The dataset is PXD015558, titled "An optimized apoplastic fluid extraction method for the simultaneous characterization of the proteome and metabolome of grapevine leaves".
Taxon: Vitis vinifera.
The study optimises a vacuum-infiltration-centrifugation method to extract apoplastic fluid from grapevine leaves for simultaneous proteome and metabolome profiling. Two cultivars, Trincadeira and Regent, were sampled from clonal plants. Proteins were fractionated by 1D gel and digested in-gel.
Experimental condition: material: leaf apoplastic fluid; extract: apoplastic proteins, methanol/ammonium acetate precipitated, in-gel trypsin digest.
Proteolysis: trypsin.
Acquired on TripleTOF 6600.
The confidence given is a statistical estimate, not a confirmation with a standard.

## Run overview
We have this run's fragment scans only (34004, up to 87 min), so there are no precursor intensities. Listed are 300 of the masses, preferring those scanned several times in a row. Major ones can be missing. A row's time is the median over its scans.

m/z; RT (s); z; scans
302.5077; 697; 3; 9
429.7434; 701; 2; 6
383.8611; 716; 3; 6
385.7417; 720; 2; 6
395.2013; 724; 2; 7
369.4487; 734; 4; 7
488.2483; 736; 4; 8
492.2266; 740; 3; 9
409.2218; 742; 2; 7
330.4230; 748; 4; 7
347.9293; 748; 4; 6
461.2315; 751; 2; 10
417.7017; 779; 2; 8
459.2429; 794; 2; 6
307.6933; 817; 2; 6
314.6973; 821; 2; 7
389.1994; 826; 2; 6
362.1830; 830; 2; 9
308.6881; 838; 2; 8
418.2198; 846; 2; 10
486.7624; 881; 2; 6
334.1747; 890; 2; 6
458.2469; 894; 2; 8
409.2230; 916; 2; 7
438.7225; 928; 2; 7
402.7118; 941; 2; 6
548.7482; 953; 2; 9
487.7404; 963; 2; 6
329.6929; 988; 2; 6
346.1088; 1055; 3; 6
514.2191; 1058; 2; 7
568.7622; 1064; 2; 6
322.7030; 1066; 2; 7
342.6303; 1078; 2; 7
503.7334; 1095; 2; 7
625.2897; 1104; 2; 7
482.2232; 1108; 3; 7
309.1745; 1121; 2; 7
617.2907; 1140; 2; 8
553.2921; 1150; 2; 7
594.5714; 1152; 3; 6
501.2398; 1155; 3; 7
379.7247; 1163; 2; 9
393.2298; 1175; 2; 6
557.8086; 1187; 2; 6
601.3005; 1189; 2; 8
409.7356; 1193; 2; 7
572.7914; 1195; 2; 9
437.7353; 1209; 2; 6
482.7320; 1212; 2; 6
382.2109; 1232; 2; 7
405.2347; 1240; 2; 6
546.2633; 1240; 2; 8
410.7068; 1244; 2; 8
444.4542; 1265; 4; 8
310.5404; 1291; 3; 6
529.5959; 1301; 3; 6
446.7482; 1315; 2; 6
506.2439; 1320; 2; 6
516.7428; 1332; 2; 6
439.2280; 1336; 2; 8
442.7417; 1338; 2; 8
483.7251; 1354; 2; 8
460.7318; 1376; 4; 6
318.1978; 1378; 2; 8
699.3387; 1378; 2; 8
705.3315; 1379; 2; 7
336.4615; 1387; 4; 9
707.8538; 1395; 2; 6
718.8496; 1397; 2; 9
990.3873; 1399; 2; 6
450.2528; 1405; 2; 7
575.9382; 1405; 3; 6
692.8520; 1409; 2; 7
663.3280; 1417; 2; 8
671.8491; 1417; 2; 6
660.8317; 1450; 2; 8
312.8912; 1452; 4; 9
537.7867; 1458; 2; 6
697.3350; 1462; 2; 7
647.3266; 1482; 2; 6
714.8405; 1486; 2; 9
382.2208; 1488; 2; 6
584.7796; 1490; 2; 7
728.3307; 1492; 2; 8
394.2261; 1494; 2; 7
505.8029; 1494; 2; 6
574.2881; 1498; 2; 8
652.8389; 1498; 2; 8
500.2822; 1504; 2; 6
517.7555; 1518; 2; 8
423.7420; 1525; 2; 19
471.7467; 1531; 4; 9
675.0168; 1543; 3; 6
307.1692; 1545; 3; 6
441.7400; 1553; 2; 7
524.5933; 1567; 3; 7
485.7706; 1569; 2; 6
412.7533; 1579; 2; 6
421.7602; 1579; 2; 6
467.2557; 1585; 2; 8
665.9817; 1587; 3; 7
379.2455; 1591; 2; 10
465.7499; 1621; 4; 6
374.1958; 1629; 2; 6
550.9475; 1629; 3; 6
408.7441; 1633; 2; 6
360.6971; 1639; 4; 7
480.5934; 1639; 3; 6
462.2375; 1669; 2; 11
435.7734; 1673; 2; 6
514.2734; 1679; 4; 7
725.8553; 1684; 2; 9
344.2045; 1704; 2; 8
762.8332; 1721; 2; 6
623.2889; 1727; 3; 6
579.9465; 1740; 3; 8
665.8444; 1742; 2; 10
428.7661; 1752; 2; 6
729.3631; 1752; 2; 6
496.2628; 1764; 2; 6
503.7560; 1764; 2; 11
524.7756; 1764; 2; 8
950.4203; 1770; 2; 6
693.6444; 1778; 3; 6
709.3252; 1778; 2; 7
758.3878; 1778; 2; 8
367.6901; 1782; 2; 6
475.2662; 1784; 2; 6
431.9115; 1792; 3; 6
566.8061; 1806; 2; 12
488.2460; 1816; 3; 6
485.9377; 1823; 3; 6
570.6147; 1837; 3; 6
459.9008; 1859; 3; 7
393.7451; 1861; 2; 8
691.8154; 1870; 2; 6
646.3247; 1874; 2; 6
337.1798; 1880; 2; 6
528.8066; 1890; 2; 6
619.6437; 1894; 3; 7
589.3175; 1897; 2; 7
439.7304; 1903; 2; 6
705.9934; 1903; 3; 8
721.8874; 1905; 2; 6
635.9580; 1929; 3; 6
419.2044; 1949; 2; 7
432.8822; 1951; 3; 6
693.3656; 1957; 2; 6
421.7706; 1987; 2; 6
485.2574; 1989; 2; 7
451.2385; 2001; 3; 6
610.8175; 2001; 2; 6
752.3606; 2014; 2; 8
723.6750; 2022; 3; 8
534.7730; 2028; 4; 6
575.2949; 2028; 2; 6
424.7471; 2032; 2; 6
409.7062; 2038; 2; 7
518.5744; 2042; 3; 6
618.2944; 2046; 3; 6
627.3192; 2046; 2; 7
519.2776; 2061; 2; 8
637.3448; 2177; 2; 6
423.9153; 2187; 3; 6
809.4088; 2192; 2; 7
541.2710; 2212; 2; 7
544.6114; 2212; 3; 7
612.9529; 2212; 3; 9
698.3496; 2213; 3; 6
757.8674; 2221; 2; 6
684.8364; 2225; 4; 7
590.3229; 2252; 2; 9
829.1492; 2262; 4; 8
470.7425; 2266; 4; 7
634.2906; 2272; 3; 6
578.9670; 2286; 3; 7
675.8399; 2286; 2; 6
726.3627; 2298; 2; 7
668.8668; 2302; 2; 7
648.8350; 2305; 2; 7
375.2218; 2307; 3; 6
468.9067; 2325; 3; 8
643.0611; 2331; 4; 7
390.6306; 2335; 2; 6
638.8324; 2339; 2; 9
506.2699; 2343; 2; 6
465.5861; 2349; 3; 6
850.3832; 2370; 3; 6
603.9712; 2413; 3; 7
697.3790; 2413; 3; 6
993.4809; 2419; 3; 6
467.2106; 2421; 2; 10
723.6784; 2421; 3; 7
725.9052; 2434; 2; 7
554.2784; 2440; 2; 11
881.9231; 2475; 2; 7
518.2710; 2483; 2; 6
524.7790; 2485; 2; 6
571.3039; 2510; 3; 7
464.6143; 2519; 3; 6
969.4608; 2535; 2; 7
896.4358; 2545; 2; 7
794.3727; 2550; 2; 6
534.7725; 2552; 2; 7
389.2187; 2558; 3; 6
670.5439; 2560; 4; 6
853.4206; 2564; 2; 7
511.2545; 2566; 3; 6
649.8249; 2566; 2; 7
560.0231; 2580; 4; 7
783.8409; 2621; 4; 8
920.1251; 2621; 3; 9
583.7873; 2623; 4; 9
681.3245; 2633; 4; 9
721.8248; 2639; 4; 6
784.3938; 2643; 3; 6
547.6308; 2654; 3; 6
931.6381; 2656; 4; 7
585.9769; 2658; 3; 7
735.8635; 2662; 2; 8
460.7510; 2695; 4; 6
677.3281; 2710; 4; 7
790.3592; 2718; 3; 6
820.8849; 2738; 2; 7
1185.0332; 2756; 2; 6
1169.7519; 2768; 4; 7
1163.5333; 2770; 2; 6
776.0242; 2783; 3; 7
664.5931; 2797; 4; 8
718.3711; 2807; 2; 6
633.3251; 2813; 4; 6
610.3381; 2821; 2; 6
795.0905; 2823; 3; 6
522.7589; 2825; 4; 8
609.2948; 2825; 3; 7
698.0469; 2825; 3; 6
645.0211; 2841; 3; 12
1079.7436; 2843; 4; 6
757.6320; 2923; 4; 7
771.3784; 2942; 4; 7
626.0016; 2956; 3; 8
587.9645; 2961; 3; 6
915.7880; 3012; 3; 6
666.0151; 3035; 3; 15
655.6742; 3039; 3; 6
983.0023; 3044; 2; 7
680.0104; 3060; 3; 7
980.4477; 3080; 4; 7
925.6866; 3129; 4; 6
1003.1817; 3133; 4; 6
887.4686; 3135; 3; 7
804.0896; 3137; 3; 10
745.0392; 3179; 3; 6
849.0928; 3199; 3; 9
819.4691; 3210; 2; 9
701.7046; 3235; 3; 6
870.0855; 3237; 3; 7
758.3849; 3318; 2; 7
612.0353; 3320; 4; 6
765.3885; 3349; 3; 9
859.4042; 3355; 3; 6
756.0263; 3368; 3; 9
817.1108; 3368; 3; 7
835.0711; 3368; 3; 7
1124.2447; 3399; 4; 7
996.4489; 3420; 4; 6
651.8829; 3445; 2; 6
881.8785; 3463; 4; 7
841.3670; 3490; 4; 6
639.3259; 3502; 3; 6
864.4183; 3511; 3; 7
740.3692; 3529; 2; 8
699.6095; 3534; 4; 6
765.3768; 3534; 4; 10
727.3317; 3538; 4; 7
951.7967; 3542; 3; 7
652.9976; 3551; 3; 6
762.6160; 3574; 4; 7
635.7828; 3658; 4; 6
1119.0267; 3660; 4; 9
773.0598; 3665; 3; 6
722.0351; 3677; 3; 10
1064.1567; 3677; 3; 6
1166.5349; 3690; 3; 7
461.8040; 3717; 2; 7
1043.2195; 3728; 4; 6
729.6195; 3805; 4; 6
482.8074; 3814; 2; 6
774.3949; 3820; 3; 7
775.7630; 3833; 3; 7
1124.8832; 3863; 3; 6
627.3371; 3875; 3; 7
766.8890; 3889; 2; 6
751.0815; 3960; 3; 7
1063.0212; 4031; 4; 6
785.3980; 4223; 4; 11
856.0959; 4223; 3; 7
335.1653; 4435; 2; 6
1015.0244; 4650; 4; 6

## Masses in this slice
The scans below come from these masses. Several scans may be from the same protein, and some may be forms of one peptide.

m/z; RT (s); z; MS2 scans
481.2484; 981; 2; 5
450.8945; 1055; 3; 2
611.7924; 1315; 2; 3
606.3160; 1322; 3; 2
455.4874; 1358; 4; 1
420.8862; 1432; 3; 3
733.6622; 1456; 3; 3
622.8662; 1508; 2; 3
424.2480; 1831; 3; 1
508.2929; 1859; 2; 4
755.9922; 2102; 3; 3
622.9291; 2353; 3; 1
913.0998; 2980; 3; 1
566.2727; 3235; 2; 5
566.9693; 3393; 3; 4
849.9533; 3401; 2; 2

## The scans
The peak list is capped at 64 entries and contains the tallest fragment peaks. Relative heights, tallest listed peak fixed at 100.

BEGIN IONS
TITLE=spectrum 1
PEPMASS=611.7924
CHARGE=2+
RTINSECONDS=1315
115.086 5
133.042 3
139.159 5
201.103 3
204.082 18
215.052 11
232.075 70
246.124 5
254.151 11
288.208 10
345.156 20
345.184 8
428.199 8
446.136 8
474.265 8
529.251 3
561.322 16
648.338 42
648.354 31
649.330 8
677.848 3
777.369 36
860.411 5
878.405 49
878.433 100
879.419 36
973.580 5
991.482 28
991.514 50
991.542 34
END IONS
Candidate: AC[Carbamidomethyl]ITESSGEIR
Conf.: near certain
From: Gnk2-homologous domain-containing protein (VIT_12s0059g02590, F6HIL5)
Fragment assignments:
mz,ion
288.208,y2
474.265,y4
561.322,y5
648.338,y6
777.369,y7
878.433,y8
991.514,y9
232.075,b2
345.156,b3
860.411,y8-H2O
428.199,b4-H2O
204.082,a2
133.042,imm. C(cam)
649.330,y6 M+1

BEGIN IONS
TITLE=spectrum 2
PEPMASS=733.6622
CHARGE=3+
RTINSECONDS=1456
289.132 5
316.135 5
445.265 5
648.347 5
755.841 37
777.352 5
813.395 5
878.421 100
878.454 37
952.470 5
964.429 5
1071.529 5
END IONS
Relative to scan 1, the neutral mass is about 976.39 Da heavier. The peaks in common include that scan's y6, y7 and y8.
Candidate: GDVSNTDC[Carbamidomethyl]KAC[Carbamidomethyl]ITESSGEIR
Conf.: very likely
From: Gnk2-homologous domain-containing protein (VIT_12s0059g02590, F6HIL5)
Fragment assignments:
mz,ion
648.347,y6
777.352,y7
878.421,y8
755.841,y13(2+)
813.395,y14(2+)
964.429,y17(2+)
289.132,C[Carbamidomethyl]K internal

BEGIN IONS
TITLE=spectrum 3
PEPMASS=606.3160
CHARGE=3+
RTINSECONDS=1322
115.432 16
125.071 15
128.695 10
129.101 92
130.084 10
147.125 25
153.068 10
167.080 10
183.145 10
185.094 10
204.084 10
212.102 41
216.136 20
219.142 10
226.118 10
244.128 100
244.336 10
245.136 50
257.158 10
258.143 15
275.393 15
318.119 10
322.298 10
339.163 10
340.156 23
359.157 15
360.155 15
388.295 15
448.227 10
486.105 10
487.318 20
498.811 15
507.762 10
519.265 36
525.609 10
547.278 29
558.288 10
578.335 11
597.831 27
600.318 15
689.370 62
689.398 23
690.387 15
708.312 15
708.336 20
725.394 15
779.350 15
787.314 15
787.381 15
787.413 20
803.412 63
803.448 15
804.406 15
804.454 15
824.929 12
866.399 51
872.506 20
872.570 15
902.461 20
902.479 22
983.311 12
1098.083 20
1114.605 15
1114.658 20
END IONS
Candidate: GSVGEKNDKVNGLALC[Carbamidomethyl]R
Conf.: near certain
From: Gnk2-homologous domain-containing protein (VIT_12s0059g02590, F6HIL5)
Fragment assignments:
mz,ion
448.227,y3
519.265,y4
689.370,y6
803.412,y7
902.479,y8
787.413,y14(2+)
244.128,b3
558.288,b6
507.762,b10(2+)
318.119,y2-NH3
226.118,b3-H2O
216.136,a3
600.318,precursor-H2O(3+)
804.406,y7 M+1

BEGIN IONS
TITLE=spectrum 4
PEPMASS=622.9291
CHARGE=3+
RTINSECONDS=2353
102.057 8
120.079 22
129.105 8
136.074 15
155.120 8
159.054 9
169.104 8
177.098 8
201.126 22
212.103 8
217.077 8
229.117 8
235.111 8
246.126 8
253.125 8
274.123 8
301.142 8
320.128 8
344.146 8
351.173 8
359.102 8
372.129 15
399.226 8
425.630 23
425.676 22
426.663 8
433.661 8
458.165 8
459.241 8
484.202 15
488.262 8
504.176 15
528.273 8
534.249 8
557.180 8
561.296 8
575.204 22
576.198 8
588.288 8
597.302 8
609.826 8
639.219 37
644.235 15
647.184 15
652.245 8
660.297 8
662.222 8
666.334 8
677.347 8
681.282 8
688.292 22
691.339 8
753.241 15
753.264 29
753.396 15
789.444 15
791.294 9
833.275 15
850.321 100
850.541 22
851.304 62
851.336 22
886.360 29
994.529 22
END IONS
Candidate: C[Carbamidomethyl]LDDAISELPNC[Carbamidomethyl]C[Carbamidomethyl]DGK
Conf.: very likely
From: Gnk2-homologous domain-containing protein (VIT_12s0059g02590, F6HIL5)
Fragment assignments:
mz,ion
639.219,y5
753.264,y6
850.321,y7
425.676,y7(2+)
274.123,b2
504.176,b4
575.204,b5
688.292,b6
129.105,y1-H2O
301.142,y3-H2O
833.275,y7-NH3
886.360,b8-H2O
246.126,a2
660.297,a6
344.146,LDD internal
372.129,PNC[Carbamidomethyl] internal
647.184,PNC[Carbamidomethyl]C[Carbamidomethyl]D internal
102.057,imm. E
576.198,b5 M+1
851.336,y7 M+1

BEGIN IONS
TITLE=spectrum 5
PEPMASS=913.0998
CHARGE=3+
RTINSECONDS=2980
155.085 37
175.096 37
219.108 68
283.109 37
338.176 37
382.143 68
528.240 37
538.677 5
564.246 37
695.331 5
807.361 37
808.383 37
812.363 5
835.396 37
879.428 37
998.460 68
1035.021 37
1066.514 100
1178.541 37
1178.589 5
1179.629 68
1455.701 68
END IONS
Candidate: M[Oxidation]YATGELELEESEKLYGLTQC[Carbamidomethyl]TR
Conf.: very likely
From: Gnk2-homologous domain-containing protein (VIT_12s0059g02590, F6HIL5)
Fragment assignments:
mz,ion
564.246,y4
835.396,y7
998.460,y8
1455.701,y12
1035.021,y17(2+)
1178.589,y20(2+)
382.143,b3
283.109,a2

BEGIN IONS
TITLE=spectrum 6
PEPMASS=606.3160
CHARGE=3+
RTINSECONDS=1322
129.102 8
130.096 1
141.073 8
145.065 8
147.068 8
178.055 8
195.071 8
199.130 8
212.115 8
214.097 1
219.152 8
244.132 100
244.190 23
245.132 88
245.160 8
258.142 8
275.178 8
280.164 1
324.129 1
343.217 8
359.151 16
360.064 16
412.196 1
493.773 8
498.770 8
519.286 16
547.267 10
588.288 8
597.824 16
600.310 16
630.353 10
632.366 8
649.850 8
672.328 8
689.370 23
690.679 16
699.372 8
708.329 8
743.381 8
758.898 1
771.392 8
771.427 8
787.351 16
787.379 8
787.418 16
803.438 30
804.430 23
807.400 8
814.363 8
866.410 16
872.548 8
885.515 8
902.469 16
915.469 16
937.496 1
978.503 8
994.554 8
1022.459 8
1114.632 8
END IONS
Same precursor as scan 3 and at about the same time. The peaks in common include scan 3's b3, y6, y8 and y14(2+).
Candidate: GSVGEKNDKVNGLALC[Carbamidomethyl]R
Conf.: near certain
From: Gnk2-homologous domain-containing protein (VIT_12s0059g02590, F6HIL5)
Fragment assignments:
mz,ion
519.286,y4
632.366,y5
689.370,y6
803.438,y7
902.469,y8
630.353,y11(2+)
758.898,y13(2+)
787.418,y14(2+)
145.065,b2
244.132,b3
672.328,b7
787.351,b8
915.469,b9
649.850,b13(2+)
412.196,b5-H2O
498.770,b10-H2O(2+)
600.310,precursor-H2O(3+)
804.430,y7 M+1

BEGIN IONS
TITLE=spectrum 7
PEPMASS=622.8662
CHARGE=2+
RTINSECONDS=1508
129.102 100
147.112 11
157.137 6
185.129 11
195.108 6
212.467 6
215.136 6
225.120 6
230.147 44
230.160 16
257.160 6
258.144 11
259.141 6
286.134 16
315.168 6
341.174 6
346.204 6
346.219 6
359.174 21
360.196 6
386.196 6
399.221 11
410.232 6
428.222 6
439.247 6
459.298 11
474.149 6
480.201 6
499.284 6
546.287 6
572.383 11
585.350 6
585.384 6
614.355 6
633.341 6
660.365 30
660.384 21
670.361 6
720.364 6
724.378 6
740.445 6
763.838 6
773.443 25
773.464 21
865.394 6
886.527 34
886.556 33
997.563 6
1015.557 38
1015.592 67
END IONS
Candidate: TKELLSNLAQK
Conf.: near certain
From: Gnk2-homologous domain-containing protein (VIT_12s0059g02590, F6HIL5)
Fragment assignments:
mz,ion
147.112,y1
346.204,y3
459.298,y4
660.365,y6
773.443,y7
886.527,y8
1015.592,y9
230.147,b2
585.350,b5
129.102,y1-H2O
257.160,y2-H2O
258.144,y2-NH3
997.563,y9-H2O
499.284,y9-H2O(2+)
341.174,b3-H2O
614.355,precursor-NH3(2+)
315.168,LSN internal
386.196,SNLA internal

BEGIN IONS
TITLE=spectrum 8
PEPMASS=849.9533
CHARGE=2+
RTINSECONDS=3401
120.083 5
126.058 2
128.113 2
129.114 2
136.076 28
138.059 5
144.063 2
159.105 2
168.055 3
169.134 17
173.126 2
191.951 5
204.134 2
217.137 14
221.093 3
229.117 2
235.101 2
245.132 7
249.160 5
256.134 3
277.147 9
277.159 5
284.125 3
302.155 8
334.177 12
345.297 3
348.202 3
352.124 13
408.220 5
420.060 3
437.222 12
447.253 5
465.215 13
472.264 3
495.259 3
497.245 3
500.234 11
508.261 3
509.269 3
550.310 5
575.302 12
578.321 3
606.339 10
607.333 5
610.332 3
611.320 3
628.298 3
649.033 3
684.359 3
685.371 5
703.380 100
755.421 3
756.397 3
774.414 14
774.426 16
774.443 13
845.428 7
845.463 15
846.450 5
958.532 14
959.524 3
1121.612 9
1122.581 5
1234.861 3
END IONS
Candidate: LMGYLYLAAPPTGFGK
Conf.: near certain
From: Gnk2-homologous domain-containing protein (VIT_12s0059g02590, F6HIL5)
Fragment assignments:
mz,ion
204.134,y2
408.220,y4
509.269,y5
606.339,y6
703.380,y7
774.414,y8
845.463,y9
958.532,y10
1121.612,y11
245.132,b2
302.155,b3
465.215,b4
578.321,b5
334.177,y3-NH3
685.371,y7-H2O
756.397,y8-H2O
217.137,a2
437.222,a4
550.310,a5
221.093,GY internal
249.160,YL-CO internal
256.134,PTG internal
277.159,YL internal
497.245,GYLY internal
120.083,imm. F
136.076,imm. Y
607.333,y6 M+1
959.524,y10 M+1

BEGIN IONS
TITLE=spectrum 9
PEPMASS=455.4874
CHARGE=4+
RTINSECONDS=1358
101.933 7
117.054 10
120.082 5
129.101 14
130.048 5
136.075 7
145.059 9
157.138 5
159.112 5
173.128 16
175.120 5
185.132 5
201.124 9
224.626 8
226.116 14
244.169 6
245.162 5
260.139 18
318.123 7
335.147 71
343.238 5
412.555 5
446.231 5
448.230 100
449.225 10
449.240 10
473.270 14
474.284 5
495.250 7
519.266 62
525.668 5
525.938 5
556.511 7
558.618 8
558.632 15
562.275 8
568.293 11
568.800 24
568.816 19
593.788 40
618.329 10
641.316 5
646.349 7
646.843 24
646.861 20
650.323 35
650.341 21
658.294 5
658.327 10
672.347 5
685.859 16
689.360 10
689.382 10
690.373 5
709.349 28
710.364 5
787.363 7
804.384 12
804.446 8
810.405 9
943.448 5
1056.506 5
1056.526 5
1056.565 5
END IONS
Candidate: GSVGEKNDKVN[Deamidated]GLALC[Carbamidomethyl]R selected as M+1
Conf.: very likely
From: Gnk2-homologous domain-containing protein (VIT_12s0059g02590, F6HIL5)
Fragment assignments:
mz,ion
175.120,y1
335.147,y2
448.230,y3
224.626,y3(2+)
519.266,y4
260.139,y4(2+)
689.382,y6
804.384,y7
558.632,y15(3+)
145.059,b2
672.347,b7
787.363,b8
593.788,b12(2+)
650.323,b13(2+)
685.859,b14(2+)
495.250,b15(3+)
318.123,y2-NH3
226.116,b3-H2O
449.225,b9-H2O(2+)
641.316,b13-H2O(2+)
185.132,LA internal
449.240,y3 M+1

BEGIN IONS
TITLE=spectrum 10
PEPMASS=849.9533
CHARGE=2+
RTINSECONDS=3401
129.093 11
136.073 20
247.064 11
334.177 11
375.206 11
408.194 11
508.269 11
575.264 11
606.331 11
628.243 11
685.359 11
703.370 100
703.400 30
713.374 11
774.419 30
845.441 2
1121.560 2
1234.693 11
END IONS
The same precursor as scan 8 and at about the same time. Shared peaks include scan 8's y6, y7 and y8.
Candidate: LMGYLYLAAPPTGFGK
Conf.: very likely
From: Gnk2-homologous domain-containing protein (VIT_12s0059g02590, F6HIL5)
Fragment assignments:
mz,ion
606.331,y6
703.370,y7
774.419,y8
845.441,y9
1121.560,y11
1234.693,y12
334.177,y3-NH3
685.359,y7-H2O
136.073,imm. Y

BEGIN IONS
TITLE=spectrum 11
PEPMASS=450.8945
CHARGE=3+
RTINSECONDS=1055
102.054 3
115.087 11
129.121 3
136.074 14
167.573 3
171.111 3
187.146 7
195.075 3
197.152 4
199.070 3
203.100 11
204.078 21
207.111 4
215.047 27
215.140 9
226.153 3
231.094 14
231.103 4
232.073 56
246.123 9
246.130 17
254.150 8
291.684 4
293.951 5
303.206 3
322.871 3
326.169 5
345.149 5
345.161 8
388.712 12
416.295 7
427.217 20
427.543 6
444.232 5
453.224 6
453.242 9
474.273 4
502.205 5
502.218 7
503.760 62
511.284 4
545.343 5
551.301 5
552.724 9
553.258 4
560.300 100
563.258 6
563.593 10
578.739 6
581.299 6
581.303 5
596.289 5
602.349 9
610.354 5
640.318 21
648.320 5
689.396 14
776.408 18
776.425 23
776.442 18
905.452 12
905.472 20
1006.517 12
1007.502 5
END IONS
Relative to scan 1, the neutral mass is about 128.09 Da heavier. The peaks in common include scan 1's b2 and b3. Shifted by that mass: scan 1's y2 to 416.295 (y3 here), y4 to 602.349 (y5 here), y6 to 776.425 (y7 here), y7 to 905.472 (y8 here), y8 to 1006.517 (y9 here).
Candidate: AC[Carbamidomethyl]ITESSGEIRK
Conf.: near certain
From: Gnk2-homologous domain-containing protein (VIT_12s0059g02590, F6HIL5)
Fragment assignments:
mz,ion
303.206,y2
416.295,y3
545.343,y4
602.349,y5
689.396,y6
776.425,y7
388.712,y7(2+)
905.472,y8
453.242,y8(2+)
1006.517,y9
503.760,y9(2+)
560.300,y10(2+)
640.318,y11(2+)
427.217,y11(3+)
232.073,b2
345.161,b3
444.232,y8-H2O(2+)
551.301,y10-H2O(2+)
204.078,a2
187.146,IT-CO internal
203.100,TE-CO internal
215.140,IT internal
231.094,TE internal
102.054,imm. E

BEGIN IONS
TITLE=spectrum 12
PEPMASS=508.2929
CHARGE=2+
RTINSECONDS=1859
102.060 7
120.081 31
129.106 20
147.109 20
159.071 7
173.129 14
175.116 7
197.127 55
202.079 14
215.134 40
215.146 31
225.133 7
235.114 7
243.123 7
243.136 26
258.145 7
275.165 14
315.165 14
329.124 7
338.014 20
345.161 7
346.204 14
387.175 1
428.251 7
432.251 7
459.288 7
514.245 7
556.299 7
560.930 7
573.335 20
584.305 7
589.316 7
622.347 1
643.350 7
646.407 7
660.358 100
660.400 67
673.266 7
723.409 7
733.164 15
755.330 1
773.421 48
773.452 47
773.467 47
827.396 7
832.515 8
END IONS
Compared with scan 7, this peptide measures about 229.15 Da lighter. Recurring here: scan 7's y1, y3, y4, y6 and y7.
Candidate: ELLSNLAQK
Conf.: near certain
From: Gnk2-homologous domain-containing protein (VIT_12s0059g02590, F6HIL5)
Fragment assignments:
mz,ion
147.109,y1
275.165,y2
346.204,y3
459.288,y4
573.335,y5
660.358,y6
773.452,y7
243.136,b2
258.145,y2-NH3
556.299,y5-NH3
643.350,y6-NH3
723.409,b7-H2O
215.134,a2
315.165,LSN internal
428.251,LLSN internal

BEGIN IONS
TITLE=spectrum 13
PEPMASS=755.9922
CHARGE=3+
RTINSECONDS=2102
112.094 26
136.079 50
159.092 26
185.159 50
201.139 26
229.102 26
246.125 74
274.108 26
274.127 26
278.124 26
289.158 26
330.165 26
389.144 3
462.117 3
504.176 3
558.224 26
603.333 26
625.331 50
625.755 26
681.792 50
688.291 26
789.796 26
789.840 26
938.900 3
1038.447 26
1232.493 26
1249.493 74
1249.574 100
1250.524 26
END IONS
Relative to scan 4, this peptide measures about 399.19 Da heavier. The peaks in common include scan 4's b2, b4 and b6. Moved by the same mass: that scan's y7 to 1249.493 (y11 here).
Candidate: C[Carbamidomethyl]LDDAISELPNC[Carbamidomethyl]C[Carbamidomethyl]DGKEGGR
Conf.: very likely
From: Gnk2-homologous domain-containing protein (VIT_12s0059g02590, F6HIL5)
Fragment assignments:
mz,ion
289.158,y3
603.333,y6
1038.447,y9
1249.493,y11
681.792,y12(2+)
789.840,y14(2+)
274.127,b2
389.144,b3
504.176,b4
688.291,b6
1232.493,y11-NH3
246.125,a2
330.165,ISE internal

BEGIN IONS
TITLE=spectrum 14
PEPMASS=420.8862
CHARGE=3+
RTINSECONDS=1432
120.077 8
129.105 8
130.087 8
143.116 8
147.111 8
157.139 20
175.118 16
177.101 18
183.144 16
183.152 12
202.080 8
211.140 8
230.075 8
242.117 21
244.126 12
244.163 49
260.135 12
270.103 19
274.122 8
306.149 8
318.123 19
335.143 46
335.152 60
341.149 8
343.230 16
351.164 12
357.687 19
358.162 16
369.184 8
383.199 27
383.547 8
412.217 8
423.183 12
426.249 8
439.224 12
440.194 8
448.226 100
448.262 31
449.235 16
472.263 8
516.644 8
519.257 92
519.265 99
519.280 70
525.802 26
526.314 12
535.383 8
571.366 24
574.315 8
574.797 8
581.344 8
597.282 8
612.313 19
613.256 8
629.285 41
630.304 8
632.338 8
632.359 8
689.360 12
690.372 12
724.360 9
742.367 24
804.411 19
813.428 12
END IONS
Relative to scan 3, this peptide measures about 556.29 Da lighter. The peaks in common include scan 3's y3, y4 and y6.
Candidate: NDKVN[Deamidated]GLALC[Carbamidomethyl]R
Conf.: near certain
From: Gnk2-homologous domain-containing protein (VIT_12s0059g02590, F6HIL5)
Fragment assignments:
mz,ion
175.118,y1
335.152,y2
448.226,y3
519.265,y4
260.135,y4(2+)
632.359,y5
689.360,y6
804.411,y7
230.075,b2
358.162,b3
629.285,b6
742.367,b7
813.428,b8
318.123,y2-NH3
341.149,b3-NH3
439.224,b4-H2O
440.194,b4-NH3
306.149,b6-H2O(2+)
724.360,b7-H2O
202.080,a2
449.235,y3 M+1

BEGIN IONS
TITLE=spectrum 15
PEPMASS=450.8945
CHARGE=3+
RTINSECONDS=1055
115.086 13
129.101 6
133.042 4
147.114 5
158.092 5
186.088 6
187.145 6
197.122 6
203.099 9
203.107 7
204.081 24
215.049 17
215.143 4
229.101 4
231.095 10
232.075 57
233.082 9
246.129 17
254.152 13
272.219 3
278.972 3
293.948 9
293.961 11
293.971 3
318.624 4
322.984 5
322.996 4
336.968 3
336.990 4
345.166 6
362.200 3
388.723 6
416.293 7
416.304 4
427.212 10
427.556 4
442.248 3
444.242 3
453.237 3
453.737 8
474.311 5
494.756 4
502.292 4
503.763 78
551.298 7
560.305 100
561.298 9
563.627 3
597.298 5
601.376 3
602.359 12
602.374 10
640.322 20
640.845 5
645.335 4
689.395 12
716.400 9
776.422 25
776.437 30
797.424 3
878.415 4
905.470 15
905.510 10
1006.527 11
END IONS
Same precursor as scan 11 and at about the same time. Shared peaks include scan 11's y7(2+), y8, y8(2+), y9, y9(2+), y10(2+), y11(2+) and y11(3+).
Candidate: AC[Carbamidomethyl]ITESSGEIRK
Conf.: near certain
From: Gnk2-homologous domain-containing protein (VIT_12s0059g02590, F6HIL5)
Fragment assignments:
mz,ion
147.114,y1
416.293,y3
602.359,y5
689.395,y6
776.422,y7
388.723,y7(2+)
905.470,y8
453.237,y8(2+)
1006.527,y9
503.763,y9(2+)
560.305,y10(2+)
640.322,y11(2+)
427.212,y11(3+)
232.075,b2
345.166,b3
129.101,y1-H2O
444.242,y8-H2O(2+)
494.756,y9-H2O(2+)
551.298,y10-H2O(2+)
204.081,a2
187.145,IT-CO internal
203.107,TE-CO internal
215.143,IT internal
231.095,TE internal
133.042,imm. C(cam)
233.082,b2 M+1

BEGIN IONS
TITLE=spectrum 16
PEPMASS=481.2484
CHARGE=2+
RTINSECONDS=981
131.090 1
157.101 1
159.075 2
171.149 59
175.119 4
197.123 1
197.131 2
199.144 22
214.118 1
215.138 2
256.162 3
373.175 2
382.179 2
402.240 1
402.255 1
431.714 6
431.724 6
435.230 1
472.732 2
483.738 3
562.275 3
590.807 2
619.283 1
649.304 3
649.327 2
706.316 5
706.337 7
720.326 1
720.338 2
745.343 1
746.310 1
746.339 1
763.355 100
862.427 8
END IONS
Candidate: VVGGSC[Carbamidomethyl]NIR
Conf.: near certain
From: Gnk2-homologous domain-containing protein (VIT_12s0059g02590, F6HIL5)
Fragment assignments:
mz,ion
175.119,y1
402.240,y3
562.275,y4
649.304,y5
706.337,y6
763.355,y7
382.179,y7(2+)
862.427,y8
431.714,y8(2+)
199.144,b2
256.162,b3
745.343,y7-H2O
746.339,y7-NH3
373.175,y7-H2O(2+)
171.149,a2
472.732,precursor-NH3(2+)
157.101,VG internal
214.118,VGG internal

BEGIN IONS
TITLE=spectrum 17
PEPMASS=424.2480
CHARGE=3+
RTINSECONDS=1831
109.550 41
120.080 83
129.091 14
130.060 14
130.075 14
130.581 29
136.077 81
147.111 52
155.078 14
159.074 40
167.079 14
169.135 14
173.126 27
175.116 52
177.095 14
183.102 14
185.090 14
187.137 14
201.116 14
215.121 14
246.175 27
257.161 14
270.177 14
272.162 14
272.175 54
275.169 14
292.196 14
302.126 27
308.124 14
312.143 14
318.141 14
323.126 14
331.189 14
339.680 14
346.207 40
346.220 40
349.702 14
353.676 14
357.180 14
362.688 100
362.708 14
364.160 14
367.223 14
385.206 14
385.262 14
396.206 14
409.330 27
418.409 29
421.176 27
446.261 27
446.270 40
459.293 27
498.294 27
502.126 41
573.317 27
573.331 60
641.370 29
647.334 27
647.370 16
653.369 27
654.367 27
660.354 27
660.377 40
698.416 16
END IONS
Against scan 7, this peptide measures about 26.00 Da heavier. Shared peaks include scan 7's y1, y3, y4 and y6.
Candidate: [Delta:H(2)C(2)]-TKELLSNLAQK
Conf.: very likely
From: Gnk2-homologous domain-containing protein (VIT_12s0059g02590, F6HIL5)
Fragment assignments:
mz,ion
147.111,y1
275.169,y2
346.207,y3
459.293,y4
573.331,y5
660.377,y6
385.206,b3
498.294,b4
698.416,b6
349.702,b6(2+)
257.161,y2-H2O

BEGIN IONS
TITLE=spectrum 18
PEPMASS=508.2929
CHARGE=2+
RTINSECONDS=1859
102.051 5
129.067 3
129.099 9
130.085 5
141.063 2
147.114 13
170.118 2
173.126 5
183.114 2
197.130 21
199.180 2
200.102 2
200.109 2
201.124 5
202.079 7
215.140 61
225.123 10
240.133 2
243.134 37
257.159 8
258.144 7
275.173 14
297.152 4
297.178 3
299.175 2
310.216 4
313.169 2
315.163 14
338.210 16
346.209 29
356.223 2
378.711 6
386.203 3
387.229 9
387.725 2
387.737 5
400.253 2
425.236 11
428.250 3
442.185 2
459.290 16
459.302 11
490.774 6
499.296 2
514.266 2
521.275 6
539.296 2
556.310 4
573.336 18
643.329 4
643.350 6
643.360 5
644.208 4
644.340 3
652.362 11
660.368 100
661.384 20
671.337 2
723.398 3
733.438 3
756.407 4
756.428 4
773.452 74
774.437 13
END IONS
The same precursor as scan 12 and at about the same time. The peaks in common include that scan's b2, y1, y2, y3, y4, y5, y6 and y7.
Candidate: ELLSNLAQK
Conf.: near certain
From: Gnk2-homologous domain-containing protein (VIT_12s0059g02590, F6HIL5)
Fragment assignments:
mz,ion
147.114,y1
275.173,y2
346.209,y3
459.290,y4
573.336,y5
660.368,y6
773.452,y7
387.229,y7(2+)
243.134,b2
356.223,b3
129.099,y1-H2O
130.085,y1-NH3
257.159,y2-H2O
258.144,y2-NH3
556.310,y5-NH3
643.350,y6-NH3
756.428,y7-NH3
378.711,y7-NH3(2+)
225.123,b2-H2O
338.210,b3-H2O
425.236,b4-H2O
652.362,b6-H2O
723.398,b7-H2O
215.140,a2
173.126,LS-CO internal
183.114,LS-H2O internal
200.102,AQ internal
201.124,LS internal
202.079,SN internal
297.152,LSN-H2O internal
299.175,NLA internal
315.163,LSN internal
386.203,SNLA internal
428.250,LLSN internal
387.725,y7(2+) M+1
387.737,y7(2+) M+1

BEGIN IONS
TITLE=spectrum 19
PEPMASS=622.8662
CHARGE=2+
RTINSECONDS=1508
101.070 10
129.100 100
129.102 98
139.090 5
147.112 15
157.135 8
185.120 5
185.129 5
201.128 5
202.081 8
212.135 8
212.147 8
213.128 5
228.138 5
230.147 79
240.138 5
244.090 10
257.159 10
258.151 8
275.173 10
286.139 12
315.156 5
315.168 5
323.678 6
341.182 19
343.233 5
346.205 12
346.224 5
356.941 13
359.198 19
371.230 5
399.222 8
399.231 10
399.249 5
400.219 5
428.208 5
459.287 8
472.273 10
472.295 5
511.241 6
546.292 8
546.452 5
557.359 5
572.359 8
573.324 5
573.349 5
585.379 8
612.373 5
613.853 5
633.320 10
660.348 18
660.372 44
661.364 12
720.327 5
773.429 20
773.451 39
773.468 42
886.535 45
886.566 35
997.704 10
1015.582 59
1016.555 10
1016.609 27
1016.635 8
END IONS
The same precursor as scan 7 and at about the same time. Shared peaks include scan 7's b2, y1, y3, y4, y6, y7, y8 and y9.
Candidate: TKELLSNLAQK
Conf.: near certain
From: Gnk2-homologous domain-containing protein (VIT_12s0059g02590, F6HIL5)
Fragment assignments:
mz,ion
147.112,y1
275.173,y2
346.205,y3
459.287,y4
573.324,y5
660.372,y6
773.451,y7
886.535,y8
1015.582,y9
572.359,y10(2+)
230.147,b2
359.198,b3
472.273,b4
585.379,b5
129.102,y1-H2O
257.159,y2-H2O
258.151,y2-NH3
212.135,b2-H2O
213.128,b2-NH3
341.182,b3-H2O
557.359,a5
613.853,precursor-H2O(2+)
315.168,LSN internal
371.230,KEL internal
101.070,imm. Q

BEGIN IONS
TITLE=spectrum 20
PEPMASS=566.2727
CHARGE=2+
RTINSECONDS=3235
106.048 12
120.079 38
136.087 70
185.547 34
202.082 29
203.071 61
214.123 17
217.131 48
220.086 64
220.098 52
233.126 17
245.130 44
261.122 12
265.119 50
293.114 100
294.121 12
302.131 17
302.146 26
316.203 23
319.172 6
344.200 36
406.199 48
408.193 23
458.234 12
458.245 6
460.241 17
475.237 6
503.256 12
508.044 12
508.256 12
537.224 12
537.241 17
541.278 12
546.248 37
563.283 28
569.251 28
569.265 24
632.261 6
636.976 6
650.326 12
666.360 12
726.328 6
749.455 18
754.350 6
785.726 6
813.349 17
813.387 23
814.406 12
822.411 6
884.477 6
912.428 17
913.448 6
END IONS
Candidate: YEIYPFVNS
Conf.: near certain
From: Gnk2-homologous domain-containing protein (VIT_12s0059g02590, F6HIL5)
Fragment assignments:
mz,ion
106.048,y1
220.098,y2
319.172,y3
563.283,y5
726.328,y6
293.114,b2
406.199,b3
569.265,b4
813.387,b6
912.428,b7
202.082,y2-H2O
203.071,y2-NH3
302.131,y3-NH3
546.248,y5-NH3
822.411,y7-NH3
265.119,a2
214.123,VN internal
217.131,PF-CO internal
233.126,YP-CO internal
245.130,PF internal
261.122,YP internal
344.200,PFV internal
408.193,YPF internal
458.245,PFVN internal
503.256,EIYP internal
120.079,imm. F
294.121,b2 M+1

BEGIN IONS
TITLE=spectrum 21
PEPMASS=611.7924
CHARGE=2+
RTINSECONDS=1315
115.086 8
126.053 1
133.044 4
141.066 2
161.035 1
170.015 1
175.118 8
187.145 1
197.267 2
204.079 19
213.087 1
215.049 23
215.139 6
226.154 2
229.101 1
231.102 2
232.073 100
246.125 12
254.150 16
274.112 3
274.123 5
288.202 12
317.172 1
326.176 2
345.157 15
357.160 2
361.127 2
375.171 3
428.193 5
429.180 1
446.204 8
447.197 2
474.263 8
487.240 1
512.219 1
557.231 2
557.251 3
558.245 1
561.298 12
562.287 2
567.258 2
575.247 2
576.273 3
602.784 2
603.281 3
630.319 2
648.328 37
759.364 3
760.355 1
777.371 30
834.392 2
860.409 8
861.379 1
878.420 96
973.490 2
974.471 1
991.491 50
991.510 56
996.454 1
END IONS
The same precursor as scan 1 and at about the same time. Shared peaks include that scan's b2, b3, y2, y4, y6, y7, y8 and y9.
Candidate: AC[Carbamidomethyl]ITESSGEIR
Conf.: near certain
From: Gnk2-homologous domain-containing protein (VIT_12s0059g02590, F6HIL5)
Fragment assignments:
mz,ion
175.118,y1
288.202,y2
474.263,y4
561.298,y5
648.328,y6
777.371,y7
878.420,y8
991.510,y9
576.273,y10(2+)
232.073,b2
345.157,b3
446.204,b4
575.247,b5
630.319,y6-H2O
759.364,y7-H2O
760.355,y7-NH3
860.409,y8-H2O
861.379,y8-NH3
973.490,y9-H2O
974.471,y9-NH3
567.258,y10-H2O(2+)
428.193,b4-H2O
557.231,b5-H2O
204.079,a2
602.784,precursor-H2O(2+)
603.281,precursor-NH3(2+)
187.145,IT-CO internal
215.139,IT internal
246.125,C[Carbamidomethyl]I-CO internal
274.123,C[Carbamidomethyl]I internal
357.160,C[Carbamidomethyl]IT-H2O internal
375.171,C[Carbamidomethyl]IT internal
133.044,imm. C(cam)

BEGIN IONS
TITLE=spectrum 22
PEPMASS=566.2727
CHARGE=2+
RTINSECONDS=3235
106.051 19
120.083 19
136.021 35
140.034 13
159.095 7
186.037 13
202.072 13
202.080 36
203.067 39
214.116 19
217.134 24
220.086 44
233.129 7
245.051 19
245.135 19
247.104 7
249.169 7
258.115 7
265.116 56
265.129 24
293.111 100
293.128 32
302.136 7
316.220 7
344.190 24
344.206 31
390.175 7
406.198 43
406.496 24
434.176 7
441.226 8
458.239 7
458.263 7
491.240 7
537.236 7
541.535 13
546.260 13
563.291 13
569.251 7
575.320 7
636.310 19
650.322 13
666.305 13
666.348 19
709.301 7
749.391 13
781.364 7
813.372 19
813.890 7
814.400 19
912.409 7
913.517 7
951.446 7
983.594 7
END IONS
The same precursor as scan 20 and at about the same time. Recurring here: scan 20's b2, b3, b4, b6, b7, y1 and y5.
Candidate: YEIYPFVNS
Conf.: near certain
From: Gnk2-homologous domain-containing protein (VIT_12s0059g02590, F6HIL5)
Fragment assignments:
mz,ion
106.051,y1
220.086,y2
563.291,y5
293.111,b2
406.198,b3
569.251,b4
666.305,b5
813.372,b6
912.409,b7
202.080,y2-H2O
203.067,y2-NH3
302.136,y3-NH3
546.260,y5-NH3
709.301,y6-NH3
951.446,y8-NH3
265.116,a2
214.116,VN internal
344.190,PFV internal
458.239,PFVN internal
120.083,imm. F

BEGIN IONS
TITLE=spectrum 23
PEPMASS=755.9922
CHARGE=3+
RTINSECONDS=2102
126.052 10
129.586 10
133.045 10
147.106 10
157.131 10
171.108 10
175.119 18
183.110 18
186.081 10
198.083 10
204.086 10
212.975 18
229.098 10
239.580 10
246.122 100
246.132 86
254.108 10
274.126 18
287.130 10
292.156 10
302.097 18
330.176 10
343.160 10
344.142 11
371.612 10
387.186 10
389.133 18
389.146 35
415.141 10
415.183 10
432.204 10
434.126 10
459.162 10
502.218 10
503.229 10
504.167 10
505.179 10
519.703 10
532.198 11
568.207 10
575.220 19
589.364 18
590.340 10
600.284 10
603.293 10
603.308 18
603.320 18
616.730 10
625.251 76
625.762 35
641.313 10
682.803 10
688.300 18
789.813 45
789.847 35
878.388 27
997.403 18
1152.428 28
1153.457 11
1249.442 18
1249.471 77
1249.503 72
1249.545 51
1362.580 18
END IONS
The same precursor as scan 13 and at about the same time. The peaks in common include scan 13's b2, b3, b4, b6, y6, y11 and y14(2+).
Candidate: C[Carbamidomethyl]LDDAISELPNC[Carbamidomethyl]C[Carbamidomethyl]DGKEGGR
Conf.: near certain
From: Gnk2-homologous domain-containing protein (VIT_12s0059g02590, F6HIL5)
Fragment assignments:
mz,ion
175.119,y1
603.320,y6
878.388,y8
519.703,y9(2+)
1152.428,y10
1249.503,y11
625.251,y11(2+)
1362.580,y12
789.847,y14(2+)
274.126,b2
389.146,b3
504.167,b4
575.220,b5
688.300,b6
568.207,y10-NH3(2+)
616.730,y11-NH3(2+)
133.045,a1
246.132,a2
302.097,DDA internal
344.142,LDD internal
387.186,DAIS internal
415.183,LDDA internal
625.762,y11(2+) M+1

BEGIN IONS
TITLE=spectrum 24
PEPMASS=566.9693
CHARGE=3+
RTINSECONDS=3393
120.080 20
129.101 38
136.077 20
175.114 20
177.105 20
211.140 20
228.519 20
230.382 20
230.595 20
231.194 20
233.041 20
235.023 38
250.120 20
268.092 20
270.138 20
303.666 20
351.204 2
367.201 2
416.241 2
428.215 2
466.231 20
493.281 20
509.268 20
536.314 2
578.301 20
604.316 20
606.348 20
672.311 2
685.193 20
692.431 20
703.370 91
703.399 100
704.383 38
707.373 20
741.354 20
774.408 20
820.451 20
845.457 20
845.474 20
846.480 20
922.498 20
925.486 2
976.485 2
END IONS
The same neutral mass as scan 8, in a different charge state and at about the same time. Shared peaks include scan 8's y5, y6, y7, y8 and y9.
Candidate: LMGYLYLAAPPTGFGK
Conf.: near certain
From: Gnk2-homologous domain-containing protein (VIT_12s0059g02590, F6HIL5)
Fragment assignments:
mz,ion
351.204,y3
509.268,y5
606.348,y6
303.666,y6(2+)
703.370,y7
774.408,y8
845.457,y9
578.301,b5
741.354,b6
925.486,b8
129.101,y1-H2O
367.201,APPT internal
120.080,imm. F
136.077,imm. Y
704.383,y7 M+1

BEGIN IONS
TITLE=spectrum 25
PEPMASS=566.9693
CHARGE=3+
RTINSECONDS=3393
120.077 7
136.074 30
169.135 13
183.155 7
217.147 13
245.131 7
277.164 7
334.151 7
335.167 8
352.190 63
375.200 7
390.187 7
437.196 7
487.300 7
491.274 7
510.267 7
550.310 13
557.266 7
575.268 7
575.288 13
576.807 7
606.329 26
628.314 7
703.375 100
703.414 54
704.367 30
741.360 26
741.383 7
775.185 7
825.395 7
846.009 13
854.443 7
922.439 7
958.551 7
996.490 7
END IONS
Same neutral mass as scan 8, in a different charge state and at about the same time. Shared peaks include that scan's b2, y6 and y7.
Candidate: LMGYLYLAAPPTGFGK
Conf.: very likely
From: Gnk2-homologous domain-containing protein (VIT_12s0059g02590, F6HIL5)
Fragment assignments:
mz,ion
606.329,y6
703.375,y7
352.190,y7(2+)
245.131,b2
741.360,b6
854.443,b7
557.266,PPTGFG internal
136.074,imm. Y
704.367,y7 M+1

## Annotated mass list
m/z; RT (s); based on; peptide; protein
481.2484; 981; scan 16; VVGGSC[Carbamidomethyl]NIR; Gnk2-homologous domain-containing protein (F6HIL5)
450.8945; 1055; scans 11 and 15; AC[Carbamidomethyl]ITESSGEIRK; Gnk2-homologous domain-containing protein (F6HIL5)
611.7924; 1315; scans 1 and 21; AC[Carbamidomethyl]ITESSGEIR; Gnk2-homologous domain-containing protein (F6HIL5)
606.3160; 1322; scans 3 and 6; GSVGEKNDKVNGLALC[Carbamidomethyl]R; Gnk2-homologous domain-containing protein (F6HIL5)
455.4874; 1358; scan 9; GSVGEKNDKVN[Deamidated]GLALC[Carbamidomethyl]R selected as M+1; Gnk2-homologous domain-containing protein (F6HIL5)
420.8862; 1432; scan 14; NDKVN[Deamidated]GLALC[Carbamidomethyl]R; Gnk2-homologous domain-containing protein (F6HIL5)
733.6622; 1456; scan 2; GDVSNTDC[Carbamidomethyl]KAC[Carbamidomethyl]ITESSGEIR; Gnk2-homologous domain-containing protein (F6HIL5)
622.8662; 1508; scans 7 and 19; TKELLSNLAQK; Gnk2-homologous domain-containing protein (F6HIL5)
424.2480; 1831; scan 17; [Delta:H(2)C(2)]-TKELLSNLAQK; Gnk2-homologous domain-containing protein (F6HIL5)
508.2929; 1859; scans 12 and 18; ELLSNLAQK; Gnk2-homologous domain-containing protein (F6HIL5)
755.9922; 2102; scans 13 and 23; C[Carbamidomethyl]LDDAISELPNC[Carbamidomethyl]C[Carbamidomethyl]DGKEGGR; Gnk2-homologous domain-containing protein (F6HIL5)
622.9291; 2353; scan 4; C[Carbamidomethyl]LDDAISELPNC[Carbamidomethyl]C[Carbamidomethyl]DGK; Gnk2-homologous domain-containing protein (F6HIL5)
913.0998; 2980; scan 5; M[Oxidation]YATGELELEESEKLYGLTQC[Carbamidomethyl]TR; Gnk2-homologous domain-containing protein (F6HIL5)
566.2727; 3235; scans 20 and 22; YEIYPFVNS; Gnk2-homologous domain-containing protein (F6HIL5)
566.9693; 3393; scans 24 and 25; LMGYLYLAAPPTGFGK; Gnk2-homologous domain-containing protein (F6HIL5)
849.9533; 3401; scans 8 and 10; LMGYLYLAAPPTGFGK; Gnk2-homologous domain-containing protein (F6HIL5)

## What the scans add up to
- Scans 1, 2, 3, 4, 5, 6, 7, 8, 9, 10, 11, 12, 13, 14, 15, 16, 17, 18, 19, 20, 21, 22, 23, 24 and 25: 13 peptides of Gnk2-homologous domain-containing protein (VIT_12s0059g02590, F6HIL5). These scans cover residues 51-104, 156-166, 173-195 and 205-242 of its 242 residues.